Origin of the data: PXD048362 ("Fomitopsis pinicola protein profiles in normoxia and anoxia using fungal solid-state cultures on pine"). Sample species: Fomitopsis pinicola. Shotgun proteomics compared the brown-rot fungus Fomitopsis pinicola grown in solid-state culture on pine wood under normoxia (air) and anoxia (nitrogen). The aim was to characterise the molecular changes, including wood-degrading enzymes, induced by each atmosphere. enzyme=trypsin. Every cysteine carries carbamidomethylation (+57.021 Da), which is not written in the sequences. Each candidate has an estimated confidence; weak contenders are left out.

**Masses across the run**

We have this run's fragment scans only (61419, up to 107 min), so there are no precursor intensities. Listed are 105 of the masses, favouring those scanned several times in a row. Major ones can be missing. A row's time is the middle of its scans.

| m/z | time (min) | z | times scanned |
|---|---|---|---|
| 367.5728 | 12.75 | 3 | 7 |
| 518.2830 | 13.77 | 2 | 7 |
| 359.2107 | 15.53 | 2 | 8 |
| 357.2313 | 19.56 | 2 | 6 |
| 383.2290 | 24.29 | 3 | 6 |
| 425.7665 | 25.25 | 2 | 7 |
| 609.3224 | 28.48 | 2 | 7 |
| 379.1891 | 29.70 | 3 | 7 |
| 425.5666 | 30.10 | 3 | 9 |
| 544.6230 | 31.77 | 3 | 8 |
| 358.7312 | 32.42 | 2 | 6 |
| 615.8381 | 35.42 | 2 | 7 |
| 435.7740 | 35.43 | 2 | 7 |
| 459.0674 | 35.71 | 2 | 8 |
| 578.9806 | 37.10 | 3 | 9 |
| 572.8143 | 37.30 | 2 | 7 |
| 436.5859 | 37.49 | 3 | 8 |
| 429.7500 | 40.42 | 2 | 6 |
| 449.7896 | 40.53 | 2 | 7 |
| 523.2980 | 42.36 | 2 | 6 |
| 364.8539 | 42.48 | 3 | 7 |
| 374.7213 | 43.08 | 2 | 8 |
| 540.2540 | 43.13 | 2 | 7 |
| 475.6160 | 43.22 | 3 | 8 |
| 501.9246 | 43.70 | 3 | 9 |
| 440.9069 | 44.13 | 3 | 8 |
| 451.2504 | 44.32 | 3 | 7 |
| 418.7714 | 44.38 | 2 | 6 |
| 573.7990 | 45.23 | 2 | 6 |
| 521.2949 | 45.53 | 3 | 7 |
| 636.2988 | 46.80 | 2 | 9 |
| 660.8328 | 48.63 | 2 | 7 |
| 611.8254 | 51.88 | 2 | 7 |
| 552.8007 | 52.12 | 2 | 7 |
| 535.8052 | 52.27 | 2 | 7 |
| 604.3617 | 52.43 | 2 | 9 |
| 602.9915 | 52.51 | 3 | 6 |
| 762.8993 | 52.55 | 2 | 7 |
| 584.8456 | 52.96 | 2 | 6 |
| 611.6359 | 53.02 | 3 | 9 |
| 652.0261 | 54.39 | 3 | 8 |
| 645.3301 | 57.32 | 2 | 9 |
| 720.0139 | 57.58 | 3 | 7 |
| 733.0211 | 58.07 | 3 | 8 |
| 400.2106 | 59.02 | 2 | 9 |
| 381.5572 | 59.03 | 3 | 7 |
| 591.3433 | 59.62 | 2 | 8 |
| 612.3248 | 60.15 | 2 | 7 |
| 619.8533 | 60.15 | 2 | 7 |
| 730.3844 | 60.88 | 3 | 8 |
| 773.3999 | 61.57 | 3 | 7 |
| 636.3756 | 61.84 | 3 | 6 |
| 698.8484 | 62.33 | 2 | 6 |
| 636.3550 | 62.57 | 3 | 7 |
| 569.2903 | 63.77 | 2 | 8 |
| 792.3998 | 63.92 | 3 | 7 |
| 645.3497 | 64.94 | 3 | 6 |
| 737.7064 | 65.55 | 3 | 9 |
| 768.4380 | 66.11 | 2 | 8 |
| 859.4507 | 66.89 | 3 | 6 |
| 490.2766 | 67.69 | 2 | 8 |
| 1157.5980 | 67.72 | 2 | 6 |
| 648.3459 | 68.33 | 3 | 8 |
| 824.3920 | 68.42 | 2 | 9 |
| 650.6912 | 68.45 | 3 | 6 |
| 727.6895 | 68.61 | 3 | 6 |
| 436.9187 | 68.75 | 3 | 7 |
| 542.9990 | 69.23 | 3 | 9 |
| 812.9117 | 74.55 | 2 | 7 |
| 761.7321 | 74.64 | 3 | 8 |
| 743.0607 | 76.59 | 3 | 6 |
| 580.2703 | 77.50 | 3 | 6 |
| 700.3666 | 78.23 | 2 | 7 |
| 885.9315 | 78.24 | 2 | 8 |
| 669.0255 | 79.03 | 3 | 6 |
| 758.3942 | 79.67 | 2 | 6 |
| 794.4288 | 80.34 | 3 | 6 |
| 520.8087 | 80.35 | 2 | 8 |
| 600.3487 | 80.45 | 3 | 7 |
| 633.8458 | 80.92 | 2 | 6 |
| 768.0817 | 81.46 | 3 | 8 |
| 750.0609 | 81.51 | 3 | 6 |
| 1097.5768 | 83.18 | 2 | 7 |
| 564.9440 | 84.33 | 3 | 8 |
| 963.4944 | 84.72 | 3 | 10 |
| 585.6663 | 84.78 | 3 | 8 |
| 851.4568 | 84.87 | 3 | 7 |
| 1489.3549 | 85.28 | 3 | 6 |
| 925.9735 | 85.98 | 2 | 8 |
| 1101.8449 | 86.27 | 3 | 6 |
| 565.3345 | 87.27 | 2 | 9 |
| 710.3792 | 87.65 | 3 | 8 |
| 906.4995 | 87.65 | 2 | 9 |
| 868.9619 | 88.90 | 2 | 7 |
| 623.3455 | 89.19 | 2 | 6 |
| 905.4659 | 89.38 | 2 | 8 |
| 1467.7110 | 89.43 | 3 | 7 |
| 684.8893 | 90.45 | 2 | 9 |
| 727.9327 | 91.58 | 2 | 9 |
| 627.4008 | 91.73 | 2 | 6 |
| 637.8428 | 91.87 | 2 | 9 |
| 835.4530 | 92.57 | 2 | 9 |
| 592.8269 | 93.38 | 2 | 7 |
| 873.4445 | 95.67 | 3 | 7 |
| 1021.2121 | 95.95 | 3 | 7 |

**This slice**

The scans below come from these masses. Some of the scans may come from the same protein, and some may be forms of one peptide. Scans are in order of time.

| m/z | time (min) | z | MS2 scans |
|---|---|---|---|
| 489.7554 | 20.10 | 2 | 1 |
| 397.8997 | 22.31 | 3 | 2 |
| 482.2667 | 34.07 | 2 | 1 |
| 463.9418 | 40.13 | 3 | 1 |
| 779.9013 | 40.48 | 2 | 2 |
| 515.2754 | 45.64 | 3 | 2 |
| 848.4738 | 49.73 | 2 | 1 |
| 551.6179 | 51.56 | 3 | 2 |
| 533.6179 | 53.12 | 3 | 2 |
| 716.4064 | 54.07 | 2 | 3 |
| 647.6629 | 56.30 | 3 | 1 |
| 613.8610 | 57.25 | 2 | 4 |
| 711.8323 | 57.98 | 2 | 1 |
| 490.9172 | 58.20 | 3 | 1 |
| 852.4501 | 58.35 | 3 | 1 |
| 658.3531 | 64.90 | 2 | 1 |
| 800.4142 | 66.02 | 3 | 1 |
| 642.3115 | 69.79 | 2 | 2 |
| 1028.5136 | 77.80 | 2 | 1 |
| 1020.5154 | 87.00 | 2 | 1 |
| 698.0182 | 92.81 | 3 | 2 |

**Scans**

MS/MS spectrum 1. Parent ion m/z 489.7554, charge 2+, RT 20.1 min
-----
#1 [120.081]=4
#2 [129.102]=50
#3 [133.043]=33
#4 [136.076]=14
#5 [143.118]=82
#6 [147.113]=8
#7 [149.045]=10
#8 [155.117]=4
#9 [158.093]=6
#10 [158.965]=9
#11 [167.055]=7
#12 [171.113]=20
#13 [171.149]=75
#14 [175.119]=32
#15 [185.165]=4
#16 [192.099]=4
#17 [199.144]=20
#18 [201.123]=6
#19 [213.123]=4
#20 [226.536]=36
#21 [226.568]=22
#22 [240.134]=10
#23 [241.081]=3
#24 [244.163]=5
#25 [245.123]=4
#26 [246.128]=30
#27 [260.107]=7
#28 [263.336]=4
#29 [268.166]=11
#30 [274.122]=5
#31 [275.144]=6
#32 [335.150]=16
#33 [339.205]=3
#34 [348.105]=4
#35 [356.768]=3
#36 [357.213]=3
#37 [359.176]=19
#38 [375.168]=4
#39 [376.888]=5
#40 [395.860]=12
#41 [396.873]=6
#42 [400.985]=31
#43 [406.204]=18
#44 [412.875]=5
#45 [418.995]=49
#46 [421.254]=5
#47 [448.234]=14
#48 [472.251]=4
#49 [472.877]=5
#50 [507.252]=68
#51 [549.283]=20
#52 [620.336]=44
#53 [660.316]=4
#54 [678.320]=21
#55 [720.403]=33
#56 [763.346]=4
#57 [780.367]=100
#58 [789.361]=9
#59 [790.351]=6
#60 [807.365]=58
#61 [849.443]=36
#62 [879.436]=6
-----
Proposed peptide: VVCITGSSR (confidence 99%)
Source protein: NAD-binding protein (FOMPIDRAFT_87758, S8FRI0, Fomitopsis schrenkii)
What each peak is: 133.04 -> imm C(cam), 158.09 -> y1-NH3, 171.15 -> a2, 175.12 -> y1, 199.14 -> b2, 245.12 -> y2-NH3, 359.18 -> b3, 375.17 -> CIT internal, 406.20 -> y4, 507.25 -> y5, 620.34 -> y6, 763.35 -> y7-NH3, 780.37 -> y7, 879.44 -> y8
Probable co-eluting peptide: AVEETLCR, 2+, precursor 489.24. Ions: 171.11 -> b2, 335.15 -> y2, 448.23 -> y3, 549.28 -> y4, 678.32 -> y5, 807.37 -> y6

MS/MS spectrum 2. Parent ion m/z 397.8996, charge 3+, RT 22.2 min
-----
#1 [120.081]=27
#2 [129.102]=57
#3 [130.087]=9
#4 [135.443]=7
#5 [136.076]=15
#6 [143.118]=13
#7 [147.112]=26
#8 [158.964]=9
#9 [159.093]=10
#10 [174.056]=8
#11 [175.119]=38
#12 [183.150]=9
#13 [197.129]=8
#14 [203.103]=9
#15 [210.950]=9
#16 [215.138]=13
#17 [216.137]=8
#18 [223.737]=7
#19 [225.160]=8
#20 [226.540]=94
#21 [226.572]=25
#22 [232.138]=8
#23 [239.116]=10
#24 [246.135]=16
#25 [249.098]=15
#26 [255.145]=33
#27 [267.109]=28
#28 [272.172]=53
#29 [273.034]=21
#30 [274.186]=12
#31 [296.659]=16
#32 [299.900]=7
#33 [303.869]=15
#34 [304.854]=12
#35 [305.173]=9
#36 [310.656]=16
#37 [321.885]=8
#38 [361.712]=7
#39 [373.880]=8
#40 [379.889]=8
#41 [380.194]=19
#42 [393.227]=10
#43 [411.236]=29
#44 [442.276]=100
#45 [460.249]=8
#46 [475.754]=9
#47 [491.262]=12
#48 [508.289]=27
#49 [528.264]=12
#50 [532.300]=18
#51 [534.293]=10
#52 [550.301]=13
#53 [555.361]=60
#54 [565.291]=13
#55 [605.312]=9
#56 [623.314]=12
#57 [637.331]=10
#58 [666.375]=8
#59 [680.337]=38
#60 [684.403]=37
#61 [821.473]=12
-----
Proposed peptide: KLEHELGIPR (confidence 99%)
Source protein: isopentenyl-diphosphate Delta-isomerase (FOMPIDRAFT_1114318, S8EM01, Fomitopsis schrenkii)
What each peak is: 175.12 -> y1, 225.16 -> b2-NH3, 239.12 -> EH-CO internal, 246.14 -> b4-NH3(2+), 249.10 -> EH-H2O internal, 255.15 -> y2-NH3, 267.11 -> EH internal, 272.17 -> y2, 310.66 -> b5-NH3(2+), 380.19 -> LEH internal, 411.24 -> y7(2+), 442.28 -> y4, 475.75 -> y8(2+), 491.26 -> b4-NH3, 508.29 -> b4, 532.30 -> y9(2+), 555.36 -> y5, 637.33 -> b5, 684.40 -> y6, 821.47 -> y7

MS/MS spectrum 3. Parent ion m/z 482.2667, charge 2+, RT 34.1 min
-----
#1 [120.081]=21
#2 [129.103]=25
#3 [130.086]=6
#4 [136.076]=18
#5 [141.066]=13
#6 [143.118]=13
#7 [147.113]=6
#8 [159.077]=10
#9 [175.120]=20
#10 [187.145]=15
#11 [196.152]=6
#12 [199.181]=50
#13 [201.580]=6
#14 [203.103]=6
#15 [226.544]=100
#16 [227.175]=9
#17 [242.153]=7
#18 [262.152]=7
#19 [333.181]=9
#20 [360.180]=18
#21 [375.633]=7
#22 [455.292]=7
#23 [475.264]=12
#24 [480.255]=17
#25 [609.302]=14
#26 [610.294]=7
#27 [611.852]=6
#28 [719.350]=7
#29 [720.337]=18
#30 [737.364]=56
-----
Proposed peptide: LIQEFASR (confidence 99%)
Source protein: Pentafunctional AROM polypeptide (FOMPIDRAFT_67286, S8DNY5, Fomitopsis schrenkii)
What each peak is: 120.08 -> imm F, 141.07 -> AS-H2O internal, 159.08 -> AS internal, 175.12 -> y1, 199.18 -> a2, 227.18 -> b2, 242.15 -> IQ internal, 262.15 -> y2, 360.18 -> y6-H2O(2+), 480.26 -> y4, 609.30 -> y5, 719.35 -> y6-H2O, 720.34 -> y6-NH3, 737.36 -> y6

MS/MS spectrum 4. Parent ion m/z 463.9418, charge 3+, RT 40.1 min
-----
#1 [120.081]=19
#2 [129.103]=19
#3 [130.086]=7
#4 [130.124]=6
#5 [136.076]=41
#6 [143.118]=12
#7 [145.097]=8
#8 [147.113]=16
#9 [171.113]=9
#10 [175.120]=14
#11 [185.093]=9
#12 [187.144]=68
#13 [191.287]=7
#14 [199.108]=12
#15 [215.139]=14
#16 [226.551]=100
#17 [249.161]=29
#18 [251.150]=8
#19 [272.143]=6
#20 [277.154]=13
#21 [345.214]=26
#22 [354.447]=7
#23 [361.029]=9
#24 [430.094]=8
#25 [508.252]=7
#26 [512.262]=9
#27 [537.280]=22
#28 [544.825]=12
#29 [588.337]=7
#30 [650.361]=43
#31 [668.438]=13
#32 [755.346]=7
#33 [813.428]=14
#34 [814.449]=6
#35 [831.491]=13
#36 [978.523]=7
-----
Proposed peptide: TLSPVSHPLLPTK (confidence 90%)
Source protein: Pentafunctional AROM polypeptide (FOMPIDRAFT_67286, S8DNY5, Fomitopsis schrenkii)
What each peak is: 129.10 -> y1-H2O, 130.09 -> y1-NH3, 147.11 -> y1, 187.14 -> a2, 215.14 -> b2, 345.21 -> y3, 544.83 -> y10(2+), 588.34 -> y11(2+), 668.44 -> y6

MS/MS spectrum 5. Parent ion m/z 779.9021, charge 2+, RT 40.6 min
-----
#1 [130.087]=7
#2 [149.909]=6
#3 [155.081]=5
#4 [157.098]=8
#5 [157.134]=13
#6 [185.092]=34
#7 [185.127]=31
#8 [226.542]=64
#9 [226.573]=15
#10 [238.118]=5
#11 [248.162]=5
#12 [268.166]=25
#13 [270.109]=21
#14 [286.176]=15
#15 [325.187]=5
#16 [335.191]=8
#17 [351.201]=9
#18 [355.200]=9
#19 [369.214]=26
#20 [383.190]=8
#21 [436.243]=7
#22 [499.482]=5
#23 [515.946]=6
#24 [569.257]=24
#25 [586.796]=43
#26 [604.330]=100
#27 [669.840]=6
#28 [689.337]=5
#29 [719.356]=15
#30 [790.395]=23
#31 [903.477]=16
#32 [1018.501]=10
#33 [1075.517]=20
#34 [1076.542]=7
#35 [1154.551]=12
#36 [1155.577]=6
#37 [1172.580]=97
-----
Proposed peptide: LATTPGDIADPATSTK (confidence 99%)
Source protein: NAD-binding protein (FOMPIDRAFT_87758, S8FRI0, Fomitopsis schrenkii)
What each peak is: 130.09 -> y1-NH3, 155.08 -> PG internal, 157.13 -> a2, 185.13 -> b2, 248.16 -> y2, 268.17 -> b3-H2O, 270.11 -> PGD internal, 286.18 -> b3, 335.19 -> y3, 369.21 -> b4-H2O, 383.19 -> PGDI internal, 436.24 -> y4, 569.26 -> PGDIAD internal, 586.80 -> y12(2+), 604.33 -> y6, 719.36 -> y7, 790.40 -> y8, 903.48 -> y9, 1018.50 -> y10, 1075.52 -> y11, 1154.55 -> y12-H2O, 1172.58 -> y12

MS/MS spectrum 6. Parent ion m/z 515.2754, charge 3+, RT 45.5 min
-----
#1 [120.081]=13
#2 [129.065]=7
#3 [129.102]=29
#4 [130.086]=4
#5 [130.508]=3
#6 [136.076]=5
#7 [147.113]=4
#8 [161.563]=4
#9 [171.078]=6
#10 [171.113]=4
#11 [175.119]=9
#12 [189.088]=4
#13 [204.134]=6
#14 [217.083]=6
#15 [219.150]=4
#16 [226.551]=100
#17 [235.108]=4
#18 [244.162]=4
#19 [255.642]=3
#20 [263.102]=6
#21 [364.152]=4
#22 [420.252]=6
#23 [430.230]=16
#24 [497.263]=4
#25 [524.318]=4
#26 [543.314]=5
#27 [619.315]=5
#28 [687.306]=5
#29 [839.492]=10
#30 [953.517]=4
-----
Proposed peptide: unassigned

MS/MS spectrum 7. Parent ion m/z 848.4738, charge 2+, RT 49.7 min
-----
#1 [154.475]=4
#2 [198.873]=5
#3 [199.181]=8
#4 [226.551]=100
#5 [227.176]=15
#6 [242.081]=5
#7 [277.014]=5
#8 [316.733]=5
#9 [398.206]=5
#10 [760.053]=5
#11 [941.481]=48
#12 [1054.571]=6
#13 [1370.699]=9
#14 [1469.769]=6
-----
Proposed peptide: LIVTNTLPQQENVAR (confidence 90%)
Source protein: ribose-phosphate diphosphokinase (FOMPIDRAFT_1157498, S8EJD5, Fomitopsis schrenkii)
What each peak is: 199.18 -> a2, 227.18 -> b2, 941.48 -> y8, 1054.57 -> y9, 1370.70 -> y12, 1469.77 -> y13

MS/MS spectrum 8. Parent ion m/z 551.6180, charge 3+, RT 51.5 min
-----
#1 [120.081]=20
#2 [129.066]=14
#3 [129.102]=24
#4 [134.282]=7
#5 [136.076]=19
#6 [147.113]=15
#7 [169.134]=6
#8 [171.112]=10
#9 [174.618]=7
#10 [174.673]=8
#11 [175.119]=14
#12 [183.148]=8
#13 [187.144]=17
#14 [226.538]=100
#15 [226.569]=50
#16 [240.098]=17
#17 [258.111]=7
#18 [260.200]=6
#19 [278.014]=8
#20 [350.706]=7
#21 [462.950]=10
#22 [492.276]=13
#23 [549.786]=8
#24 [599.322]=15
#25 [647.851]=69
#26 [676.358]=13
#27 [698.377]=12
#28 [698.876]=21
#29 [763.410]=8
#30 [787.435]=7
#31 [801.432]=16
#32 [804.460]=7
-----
Proposed peptide: EQTPVDRFQYLTR (confidence 99%)
Source protein: isopentenyl-diphosphate Delta-isomerase (FOMPIDRAFT_1114318, S8EM01, Fomitopsis schrenkii)
What each peak is: 120.08 -> imm F, 136.08 -> imm Y, 175.12 -> y1, 240.10 -> b2-H2O, 258.11 -> b2, 492.28 -> y7(2+), 549.79 -> y8(2+), 599.32 -> y9(2+), 647.85 -> y10(2+), 698.38 -> y11(2+)

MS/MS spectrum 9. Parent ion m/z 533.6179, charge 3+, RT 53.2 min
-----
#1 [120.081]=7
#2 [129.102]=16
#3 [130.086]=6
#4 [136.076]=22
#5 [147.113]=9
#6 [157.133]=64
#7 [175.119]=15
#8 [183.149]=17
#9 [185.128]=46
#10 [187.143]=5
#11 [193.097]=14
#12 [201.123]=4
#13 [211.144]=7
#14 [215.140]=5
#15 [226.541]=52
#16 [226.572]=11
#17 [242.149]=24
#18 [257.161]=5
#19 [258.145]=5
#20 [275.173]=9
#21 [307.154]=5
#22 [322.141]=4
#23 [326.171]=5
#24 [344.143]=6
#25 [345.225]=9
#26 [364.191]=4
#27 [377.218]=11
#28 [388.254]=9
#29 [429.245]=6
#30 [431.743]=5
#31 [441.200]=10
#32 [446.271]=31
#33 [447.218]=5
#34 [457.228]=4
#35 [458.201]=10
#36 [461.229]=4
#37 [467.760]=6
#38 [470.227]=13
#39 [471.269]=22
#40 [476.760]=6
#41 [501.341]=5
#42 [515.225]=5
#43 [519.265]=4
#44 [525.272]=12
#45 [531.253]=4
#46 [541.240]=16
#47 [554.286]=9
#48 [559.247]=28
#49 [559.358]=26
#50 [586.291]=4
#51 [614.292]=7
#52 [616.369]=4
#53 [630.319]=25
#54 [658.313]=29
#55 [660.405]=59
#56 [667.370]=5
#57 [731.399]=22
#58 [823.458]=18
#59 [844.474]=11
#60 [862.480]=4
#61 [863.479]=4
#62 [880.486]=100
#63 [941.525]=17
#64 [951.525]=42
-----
Proposed peptide: GRDETVPLDDIIQK (confidence 99%)
Source protein: Probable threonine--tRNA ligase, cytoplasmic (DAEQUDRAFT_733762, A0A165KRL3, Daedalea quercina)
What each peak is: 129.10 -> y1-H2O, 130.09 -> y1-NH3, 147.11 -> y1, 257.16 -> y2-H2O, 258.15 -> y2-NH3, 275.17 -> y2, 326.17 -> PLD internal, 344.14 -> LDD internal, 388.25 -> y3, 441.20 -> PLDD internal, 457.23 -> LDDI internal, 458.20 -> b4, 471.27 -> y8(2+), 501.34 -> y4, 531.25 -> a5, 541.24 -> b5-H2O, 554.29 -> PLDDI internal, 559.25 -> b5, 616.37 -> y5, 630.32 -> a6, 658.31 -> b6, 667.37 -> PLDDII internal, 731.40 -> y6, 844.47 -> y7, 941.53 -> y8
Probable co-eluting peptide: LAGYTITGLR, 2+, precursor 532.81. Ions: 175.12 -> y1, 185.13 -> b2, 242.15 -> b3, 345.23 -> y3, 446.27 -> y4, 559.36 -> y5, 660.41 -> y6, 880.49 -> y8, 951.53 -> y9

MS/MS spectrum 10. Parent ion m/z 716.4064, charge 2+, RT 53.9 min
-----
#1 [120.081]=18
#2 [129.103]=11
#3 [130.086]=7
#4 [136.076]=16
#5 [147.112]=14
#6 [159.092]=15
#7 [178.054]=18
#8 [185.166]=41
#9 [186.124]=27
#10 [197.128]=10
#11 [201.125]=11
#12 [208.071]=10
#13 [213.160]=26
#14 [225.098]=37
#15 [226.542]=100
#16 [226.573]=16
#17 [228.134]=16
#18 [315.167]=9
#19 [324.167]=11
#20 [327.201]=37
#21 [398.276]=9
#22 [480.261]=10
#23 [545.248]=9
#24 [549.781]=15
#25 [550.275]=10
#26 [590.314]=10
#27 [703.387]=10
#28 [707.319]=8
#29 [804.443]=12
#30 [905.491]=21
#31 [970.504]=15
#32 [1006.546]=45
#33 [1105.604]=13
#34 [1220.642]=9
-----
Proposed peptide: VLNVTTTINETVK (confidence 99%)
Source protein: Arrestin C-terminal-like domain-containing protein (FOMPIDRAFT_1021831, S8G2X7, Fomitopsis schrenkii)
What each peak is: 129.10 -> y1-H2O, 130.09 -> y1-NH3, 147.11 -> y1, 185.17 -> a2, 213.16 -> b2, 315.17 -> NVT internal, 327.20 -> b3, 590.31 -> y5, 703.39 -> y6, 804.44 -> y7, 905.49 -> y8, 1006.55 -> y9, 1105.60 -> y10

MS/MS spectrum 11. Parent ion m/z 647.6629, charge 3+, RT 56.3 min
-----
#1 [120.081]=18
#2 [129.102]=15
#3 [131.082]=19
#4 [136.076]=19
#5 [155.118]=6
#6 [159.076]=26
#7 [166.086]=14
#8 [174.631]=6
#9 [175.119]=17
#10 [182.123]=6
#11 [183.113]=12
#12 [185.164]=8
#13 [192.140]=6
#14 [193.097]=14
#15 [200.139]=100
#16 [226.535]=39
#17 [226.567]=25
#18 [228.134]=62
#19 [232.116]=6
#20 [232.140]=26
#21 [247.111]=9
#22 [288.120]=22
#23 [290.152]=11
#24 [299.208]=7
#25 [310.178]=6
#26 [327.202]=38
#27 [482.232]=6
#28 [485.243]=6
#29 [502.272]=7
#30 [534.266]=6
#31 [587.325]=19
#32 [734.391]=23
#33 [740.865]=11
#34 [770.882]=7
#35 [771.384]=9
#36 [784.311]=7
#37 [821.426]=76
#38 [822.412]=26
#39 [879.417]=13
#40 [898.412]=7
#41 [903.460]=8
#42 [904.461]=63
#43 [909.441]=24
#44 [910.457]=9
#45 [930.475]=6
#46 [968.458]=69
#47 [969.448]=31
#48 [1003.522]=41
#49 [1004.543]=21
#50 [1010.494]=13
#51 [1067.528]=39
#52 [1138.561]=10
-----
Proposed peptide: SAEIFAAIQTPSKDYSGR (confidence 98%)
Source protein: Pentafunctional AROM polypeptide (FOMPIDRAFT_67286, S8DNY5, Fomitopsis schrenkii)
What each peak is: 120.08 -> imm F, 131.08 -> a2, 136.08 -> imm Y, 159.08 -> b2, 175.12 -> y1, 232.14 -> y2, 288.12 -> b3, 482.23 -> y4, 770.88 -> y14(2+), 771.38 -> y14(2+) isotope, 909.44 -> y8, 1010.49 -> y9, 1138.56 -> y10
Probable co-eluting peptide: NLVM(ox)SFNQIGR, 2+, precursor 647.83. Ions: 228.13 -> b2, 327.20 -> b3, 587.33 -> y5, 734.39 -> y6, 821.43 -> y7, 968.46 -> y8, 1067.53 -> y9

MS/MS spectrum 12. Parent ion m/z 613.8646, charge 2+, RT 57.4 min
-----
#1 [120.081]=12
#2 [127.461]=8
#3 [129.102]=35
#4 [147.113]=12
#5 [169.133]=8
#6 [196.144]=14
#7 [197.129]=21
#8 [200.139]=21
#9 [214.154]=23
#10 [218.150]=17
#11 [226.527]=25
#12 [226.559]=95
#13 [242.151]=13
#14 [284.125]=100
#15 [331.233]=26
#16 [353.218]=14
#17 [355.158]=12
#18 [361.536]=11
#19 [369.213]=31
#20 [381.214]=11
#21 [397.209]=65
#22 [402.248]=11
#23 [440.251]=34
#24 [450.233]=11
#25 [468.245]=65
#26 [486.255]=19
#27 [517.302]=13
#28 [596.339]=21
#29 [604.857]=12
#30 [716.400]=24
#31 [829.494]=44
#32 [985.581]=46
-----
Proposed peptide: QLGVLSQVAVGR (confidence 90%)
Source protein: Pentafunctional AROM polypeptide (FOMPIDRAFT_67286, S8DNY5, Fomitopsis schrenkii)
What each peak is: 214.15 -> a2, 242.15 -> b2, 381.21 -> b4-NH3, 402.25 -> y4, 604.86 -> prec-H2O(2+), 716.40 -> y7, 829.49 -> y8, 985.58 -> y10

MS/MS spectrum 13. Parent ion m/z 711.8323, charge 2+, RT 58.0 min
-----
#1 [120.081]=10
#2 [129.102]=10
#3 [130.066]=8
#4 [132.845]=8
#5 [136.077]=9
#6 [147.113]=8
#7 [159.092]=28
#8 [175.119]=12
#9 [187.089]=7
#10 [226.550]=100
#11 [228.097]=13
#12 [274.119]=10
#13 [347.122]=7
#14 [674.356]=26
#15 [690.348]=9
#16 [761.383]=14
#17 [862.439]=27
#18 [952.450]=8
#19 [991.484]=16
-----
Proposed peptide: GTSWETSPMDIAK (confidence 90%)
Source protein: Probable threonine--tRNA ligase, cytoplasmic (DAEQUDRAFT_733762, A0A165KRL3, Daedalea quercina)
What each peak is: 129.10 -> y1-H2O, 147.11 -> y1, 159.09 -> imm W, 228.10 -> b3-H2O, 274.12 -> SW internal, 674.36 -> y6, 761.38 -> y7, 862.44 -> y8, 991.48 -> y9

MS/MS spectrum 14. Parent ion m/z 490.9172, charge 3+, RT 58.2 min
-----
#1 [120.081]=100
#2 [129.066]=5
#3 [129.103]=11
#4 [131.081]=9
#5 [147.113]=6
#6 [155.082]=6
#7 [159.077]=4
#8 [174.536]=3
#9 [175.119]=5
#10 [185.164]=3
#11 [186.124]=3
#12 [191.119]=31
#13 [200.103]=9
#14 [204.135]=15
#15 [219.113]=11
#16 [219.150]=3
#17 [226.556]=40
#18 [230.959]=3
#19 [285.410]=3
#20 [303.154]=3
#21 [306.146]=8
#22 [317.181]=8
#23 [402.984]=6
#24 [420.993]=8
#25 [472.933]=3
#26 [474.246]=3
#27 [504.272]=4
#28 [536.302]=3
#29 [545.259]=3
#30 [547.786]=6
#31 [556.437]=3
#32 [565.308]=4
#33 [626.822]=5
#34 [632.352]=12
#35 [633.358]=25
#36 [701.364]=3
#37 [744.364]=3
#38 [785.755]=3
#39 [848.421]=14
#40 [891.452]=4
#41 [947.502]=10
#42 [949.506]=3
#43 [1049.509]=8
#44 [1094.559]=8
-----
Proposed peptide: AFSAFVFRPEDGK (confidence 99%)
Source protein: isopentenyl-diphosphate Delta-isomerase (FOMPIDRAFT_1114318, S8EM01, Fomitopsis schrenkii)
What each peak is: 120.08 -> imm F, 129.10 -> y1-H2O, 131.08 -> SA-CO internal, 147.11 -> y1, 159.08 -> SA internal, 186.12 -> y2-H2O, 191.12 -> a2, 204.14 -> y2, 219.11 -> b2, 306.15 -> b3, 474.25 -> y8(2+), 545.26 -> y5, 547.79 -> y9(2+), 626.82 -> y11(2+), 701.36 -> y6, 848.42 -> y7, 947.50 -> y8, 1094.56 -> y9

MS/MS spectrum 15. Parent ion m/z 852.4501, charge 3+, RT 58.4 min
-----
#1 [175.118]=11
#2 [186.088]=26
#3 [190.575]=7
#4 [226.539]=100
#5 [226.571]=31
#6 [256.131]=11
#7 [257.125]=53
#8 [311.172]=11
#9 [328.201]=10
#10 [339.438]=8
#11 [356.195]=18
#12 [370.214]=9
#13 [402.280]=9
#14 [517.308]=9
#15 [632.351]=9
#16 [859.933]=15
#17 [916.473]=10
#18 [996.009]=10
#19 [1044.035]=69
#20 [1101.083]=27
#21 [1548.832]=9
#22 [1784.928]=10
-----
Proposed peptide: ANAVLPGTIATDINKEDLSDDVKR (confidence 90%)
Source protein: NAD-binding protein (FOMPIDRAFT_87758, S8FRI0, Fomitopsis schrenkii)
What each peak is: 175.12 -> y1, 186.09 -> b2, 256.13 -> PGT internal, 257.13 -> b3, 356.20 -> b4, 402.28 -> y3, 517.31 -> y4, 859.93 -> y15(2+), 916.47 -> y16(2+), 1044.04 -> y19(2+)

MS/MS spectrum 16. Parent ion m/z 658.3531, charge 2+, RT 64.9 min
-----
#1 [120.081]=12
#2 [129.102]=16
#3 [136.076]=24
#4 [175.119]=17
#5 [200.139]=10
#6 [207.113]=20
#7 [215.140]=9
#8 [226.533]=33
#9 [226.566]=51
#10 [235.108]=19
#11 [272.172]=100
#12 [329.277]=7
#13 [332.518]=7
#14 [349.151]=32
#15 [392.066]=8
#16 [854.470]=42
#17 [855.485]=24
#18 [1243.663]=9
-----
Proposed peptide: AYNLPVSLADPR (confidence 90%)
Source protein: Pentafunctional AROM polypeptide (FOMPIDRAFT_67286, S8DNY5, Fomitopsis schrenkii)
What each peak is: 136.08 -> imm Y, 175.12 -> y1, 207.11 -> a2, 235.11 -> b2, 272.17 -> y2, 349.15 -> b3, 854.47 -> y8

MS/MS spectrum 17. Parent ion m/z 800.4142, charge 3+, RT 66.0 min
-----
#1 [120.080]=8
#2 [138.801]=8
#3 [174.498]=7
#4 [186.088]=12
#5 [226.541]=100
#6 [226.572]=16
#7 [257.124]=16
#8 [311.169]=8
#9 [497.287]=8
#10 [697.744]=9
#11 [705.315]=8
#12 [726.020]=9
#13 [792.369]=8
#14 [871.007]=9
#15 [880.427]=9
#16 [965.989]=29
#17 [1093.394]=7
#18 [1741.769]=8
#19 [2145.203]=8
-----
Against scan 15, this peptide measures about 156.11 Da lighter. Shared peaks include that scan's b2 and b3. Shifted by that mass, divided by the ion's charge: that scan's y19(2+) to 965.99 (y18(2+) here).
Proposed peptide: ANAVLPGTIATDINKEDLSDDVK (confidence 60%); or none of these (confidence 40%)
Source protein: NAD-binding protein (FOMPIDRAFT_87758, S8FRI0, Fomitopsis schrenkii), if the peptide is right
What each peak is: 186.09 -> b2, 257.12 -> b3, 880.43 -> y16-NH3(2+), 965.99 -> y18(2+)

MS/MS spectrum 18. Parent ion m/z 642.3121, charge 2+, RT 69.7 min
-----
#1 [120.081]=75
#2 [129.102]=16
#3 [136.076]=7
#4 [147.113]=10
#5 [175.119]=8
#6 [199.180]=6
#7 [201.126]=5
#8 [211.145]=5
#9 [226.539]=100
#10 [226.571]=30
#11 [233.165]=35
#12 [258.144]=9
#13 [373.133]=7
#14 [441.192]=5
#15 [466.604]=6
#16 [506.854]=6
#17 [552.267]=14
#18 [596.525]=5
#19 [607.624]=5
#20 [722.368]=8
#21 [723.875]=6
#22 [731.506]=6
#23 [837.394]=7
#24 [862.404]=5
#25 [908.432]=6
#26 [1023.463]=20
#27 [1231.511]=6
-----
Proposed peptide: FLDADAVFEEK (confidence 99%)
Source protein: Pentafunctional AROM polypeptide (FOMPIDRAFT_67286, S8DNY5, Fomitopsis schrenkii)
What each peak is: 120.08 -> imm F, 129.10 -> y1-H2O, 147.11 -> y1, 233.17 -> a2, 258.14 -> y2-H2O, 373.13 -> DADA internal, 552.27 -> y4, 722.37 -> y6, 837.39 -> y7, 908.43 -> y8, 1023.46 -> y9

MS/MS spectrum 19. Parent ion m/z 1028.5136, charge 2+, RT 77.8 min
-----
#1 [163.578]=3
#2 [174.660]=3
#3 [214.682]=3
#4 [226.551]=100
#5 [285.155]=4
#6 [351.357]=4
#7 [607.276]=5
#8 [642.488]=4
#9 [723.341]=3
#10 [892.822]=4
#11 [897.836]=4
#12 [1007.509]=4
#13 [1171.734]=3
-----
Proposed peptide: AVNLDGSFFVTQAVANQM(ox)K (confidence 60%); or none of these (confidence 40%)
Source protein: NAD-binding protein (FOMPIDRAFT_87758, S8FRI0, Fomitopsis schrenkii), if the peptide is right
What each peak is: 285.16 -> b3, 607.28 -> y5

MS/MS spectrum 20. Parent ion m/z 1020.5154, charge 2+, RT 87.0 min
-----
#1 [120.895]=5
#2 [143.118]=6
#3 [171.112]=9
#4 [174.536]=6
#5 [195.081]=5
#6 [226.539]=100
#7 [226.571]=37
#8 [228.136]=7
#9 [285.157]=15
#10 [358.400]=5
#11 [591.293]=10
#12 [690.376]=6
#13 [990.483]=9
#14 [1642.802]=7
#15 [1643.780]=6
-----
Proposed peptide: AVNLDGSFFVTQAVANQMK (confidence 60%); or none of these (confidence 40%)
Source protein: NAD-binding protein (FOMPIDRAFT_87758, S8FRI0, Fomitopsis schrenkii), if the peptide is right
What each peak is: 143.12 -> a2, 171.11 -> b2, 285.16 -> b3, 591.29 -> y5, 1642.80 -> y15

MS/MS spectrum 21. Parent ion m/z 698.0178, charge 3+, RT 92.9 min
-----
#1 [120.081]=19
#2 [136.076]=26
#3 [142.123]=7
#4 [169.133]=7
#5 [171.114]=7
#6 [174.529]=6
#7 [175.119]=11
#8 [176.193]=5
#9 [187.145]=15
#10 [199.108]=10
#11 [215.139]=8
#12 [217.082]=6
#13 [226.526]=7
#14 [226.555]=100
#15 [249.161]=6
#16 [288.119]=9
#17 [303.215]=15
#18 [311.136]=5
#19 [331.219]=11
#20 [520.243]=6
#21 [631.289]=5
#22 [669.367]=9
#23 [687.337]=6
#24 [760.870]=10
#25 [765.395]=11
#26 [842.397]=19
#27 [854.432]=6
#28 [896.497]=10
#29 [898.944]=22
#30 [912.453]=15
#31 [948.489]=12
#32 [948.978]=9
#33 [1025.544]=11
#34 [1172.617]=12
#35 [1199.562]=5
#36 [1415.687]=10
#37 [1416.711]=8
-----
Proposed peptide: ITDAYLDQFLFFEADKR (confidence 99%)
Source protein: PROCN-domain-containing protein (DAEQUDRAFT_769279, A0A165LWR8, Daedalea quercina)
What each peak is: 120.08 -> imm F, 136.08 -> imm Y, 175.12 -> y1, 187.15 -> a2, 215.14 -> b2, 288.12 -> TDA internal, 303.22 -> y2, 520.24 -> YLDQ internal, 765.40 -> y6, 912.45 -> y7, 1025.54 -> y8, 1172.62 -> y9, 1415.69 -> y11

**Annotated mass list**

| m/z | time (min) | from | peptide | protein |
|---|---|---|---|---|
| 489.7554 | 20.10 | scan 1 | VVCITGSSR | NAD-binding protein (S8FRI0) |
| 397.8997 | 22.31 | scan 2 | KLEHELGIPR | isopentenyl-diphosphate Delta-isomerase (S8EM01) |
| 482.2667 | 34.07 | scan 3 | LIQEFASR | Pentafunctional AROM polypeptide (S8DNY5) |
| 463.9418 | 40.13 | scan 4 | TLSPVSHPLLPTK | Pentafunctional AROM polypeptide (S8DNY5) |
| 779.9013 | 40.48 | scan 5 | LATTPGDIADPATSTK | NAD-binding protein (S8FRI0) |
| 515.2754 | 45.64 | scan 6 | unlabelled | - |
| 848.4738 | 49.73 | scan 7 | LIVTNTLPQQENVAR | ribose-phosphate diphosphokinase (S8EJD5) |
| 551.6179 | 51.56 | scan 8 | EQTPVDRFQYLTR | isopentenyl-diphosphate Delta-isomerase (S8EM01) |
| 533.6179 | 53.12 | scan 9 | GRDETVPLDDIIQK | Probable threonine--tRNA ligase, cytoplasmic (A0A165KRL3) |
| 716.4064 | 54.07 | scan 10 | VLNVTTTINETVK | Arrestin C-terminal-like domain-containing protein (S8G2X7) |
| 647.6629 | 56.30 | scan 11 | SAEIFAAIQTPSKDYSGR | Pentafunctional AROM polypeptide (S8DNY5) |
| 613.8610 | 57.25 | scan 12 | QLGVLSQVAVGR | Pentafunctional AROM polypeptide (S8DNY5) |
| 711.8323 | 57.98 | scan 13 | GTSWETSPMDIAK | Probable threonine--tRNA ligase, cytoplasmic (A0A165KRL3) |
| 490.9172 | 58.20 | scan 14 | AFSAFVFRPEDGK | isopentenyl-diphosphate Delta-isomerase (S8EM01) |
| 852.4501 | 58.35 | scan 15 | ANAVLPGTIATDINKEDLSDDVKR | NAD-binding protein (S8FRI0) |
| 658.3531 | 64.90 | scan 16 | AYNLPVSLADPR | Pentafunctional AROM polypeptide (S8DNY5) |
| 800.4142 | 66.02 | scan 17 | ANAVLPGTIATDINKEDLSDDVK (uncertain) | NAD-binding protein (S8FRI0), if the peptide is right |
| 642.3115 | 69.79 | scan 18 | FLDADAVFEEK | Pentafunctional AROM polypeptide (S8DNY5) |
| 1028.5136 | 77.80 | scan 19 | AVNLDGSFFVTQAVANQM(ox)K (uncertain) | NAD-binding protein (S8FRI0), if the peptide is right |
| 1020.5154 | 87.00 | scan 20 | AVNLDGSFFVTQAVANQMK (uncertain) | NAD-binding protein (S8FRI0), if the peptide is right |
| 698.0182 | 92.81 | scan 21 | ITDAYLDQFLFFEADKR | PROCN-domain-containing protein (A0A165LWR8) |

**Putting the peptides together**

- Scans 1, 5 and 15: 3 peptides of NAD-binding protein (FOMPIDRAFT_87758, S8FRI0, Fomitopsis schrenkii). These scans cover residues 9-17, 65-80 and 190-213 of its 262 residues. Scans 17, 19 and 20 may belong here too.
- Scans 2, 8 and 14: 3 peptides of isopentenyl-diphosphate Delta-isomerase (FOMPIDRAFT_1114318, S8EM01, Fomitopsis schrenkii). These scans cover residues 65-77 and 125-147 of its 251 residues.
- Scans 3, 4, 11, 12, 16 and 18: 6 peptides of Pentafunctional AROM polypeptide (FOMPIDRAFT_67286, S8DNY5, Fomitopsis schrenkii). These scans cover residues 211-228, 305-316, 323-334, 911-921, 1202-1209 and 1296-1308 of its 1619 residues.
- Scans 9 and 13: 2 peptides of Probable threonine--tRNA ligase, cytoplasmic (DAEQUDRAFT_733762, A0A165KRL3, Daedalea quercina). These scans cover residues 92-104 and 700-713 of its 728 residues.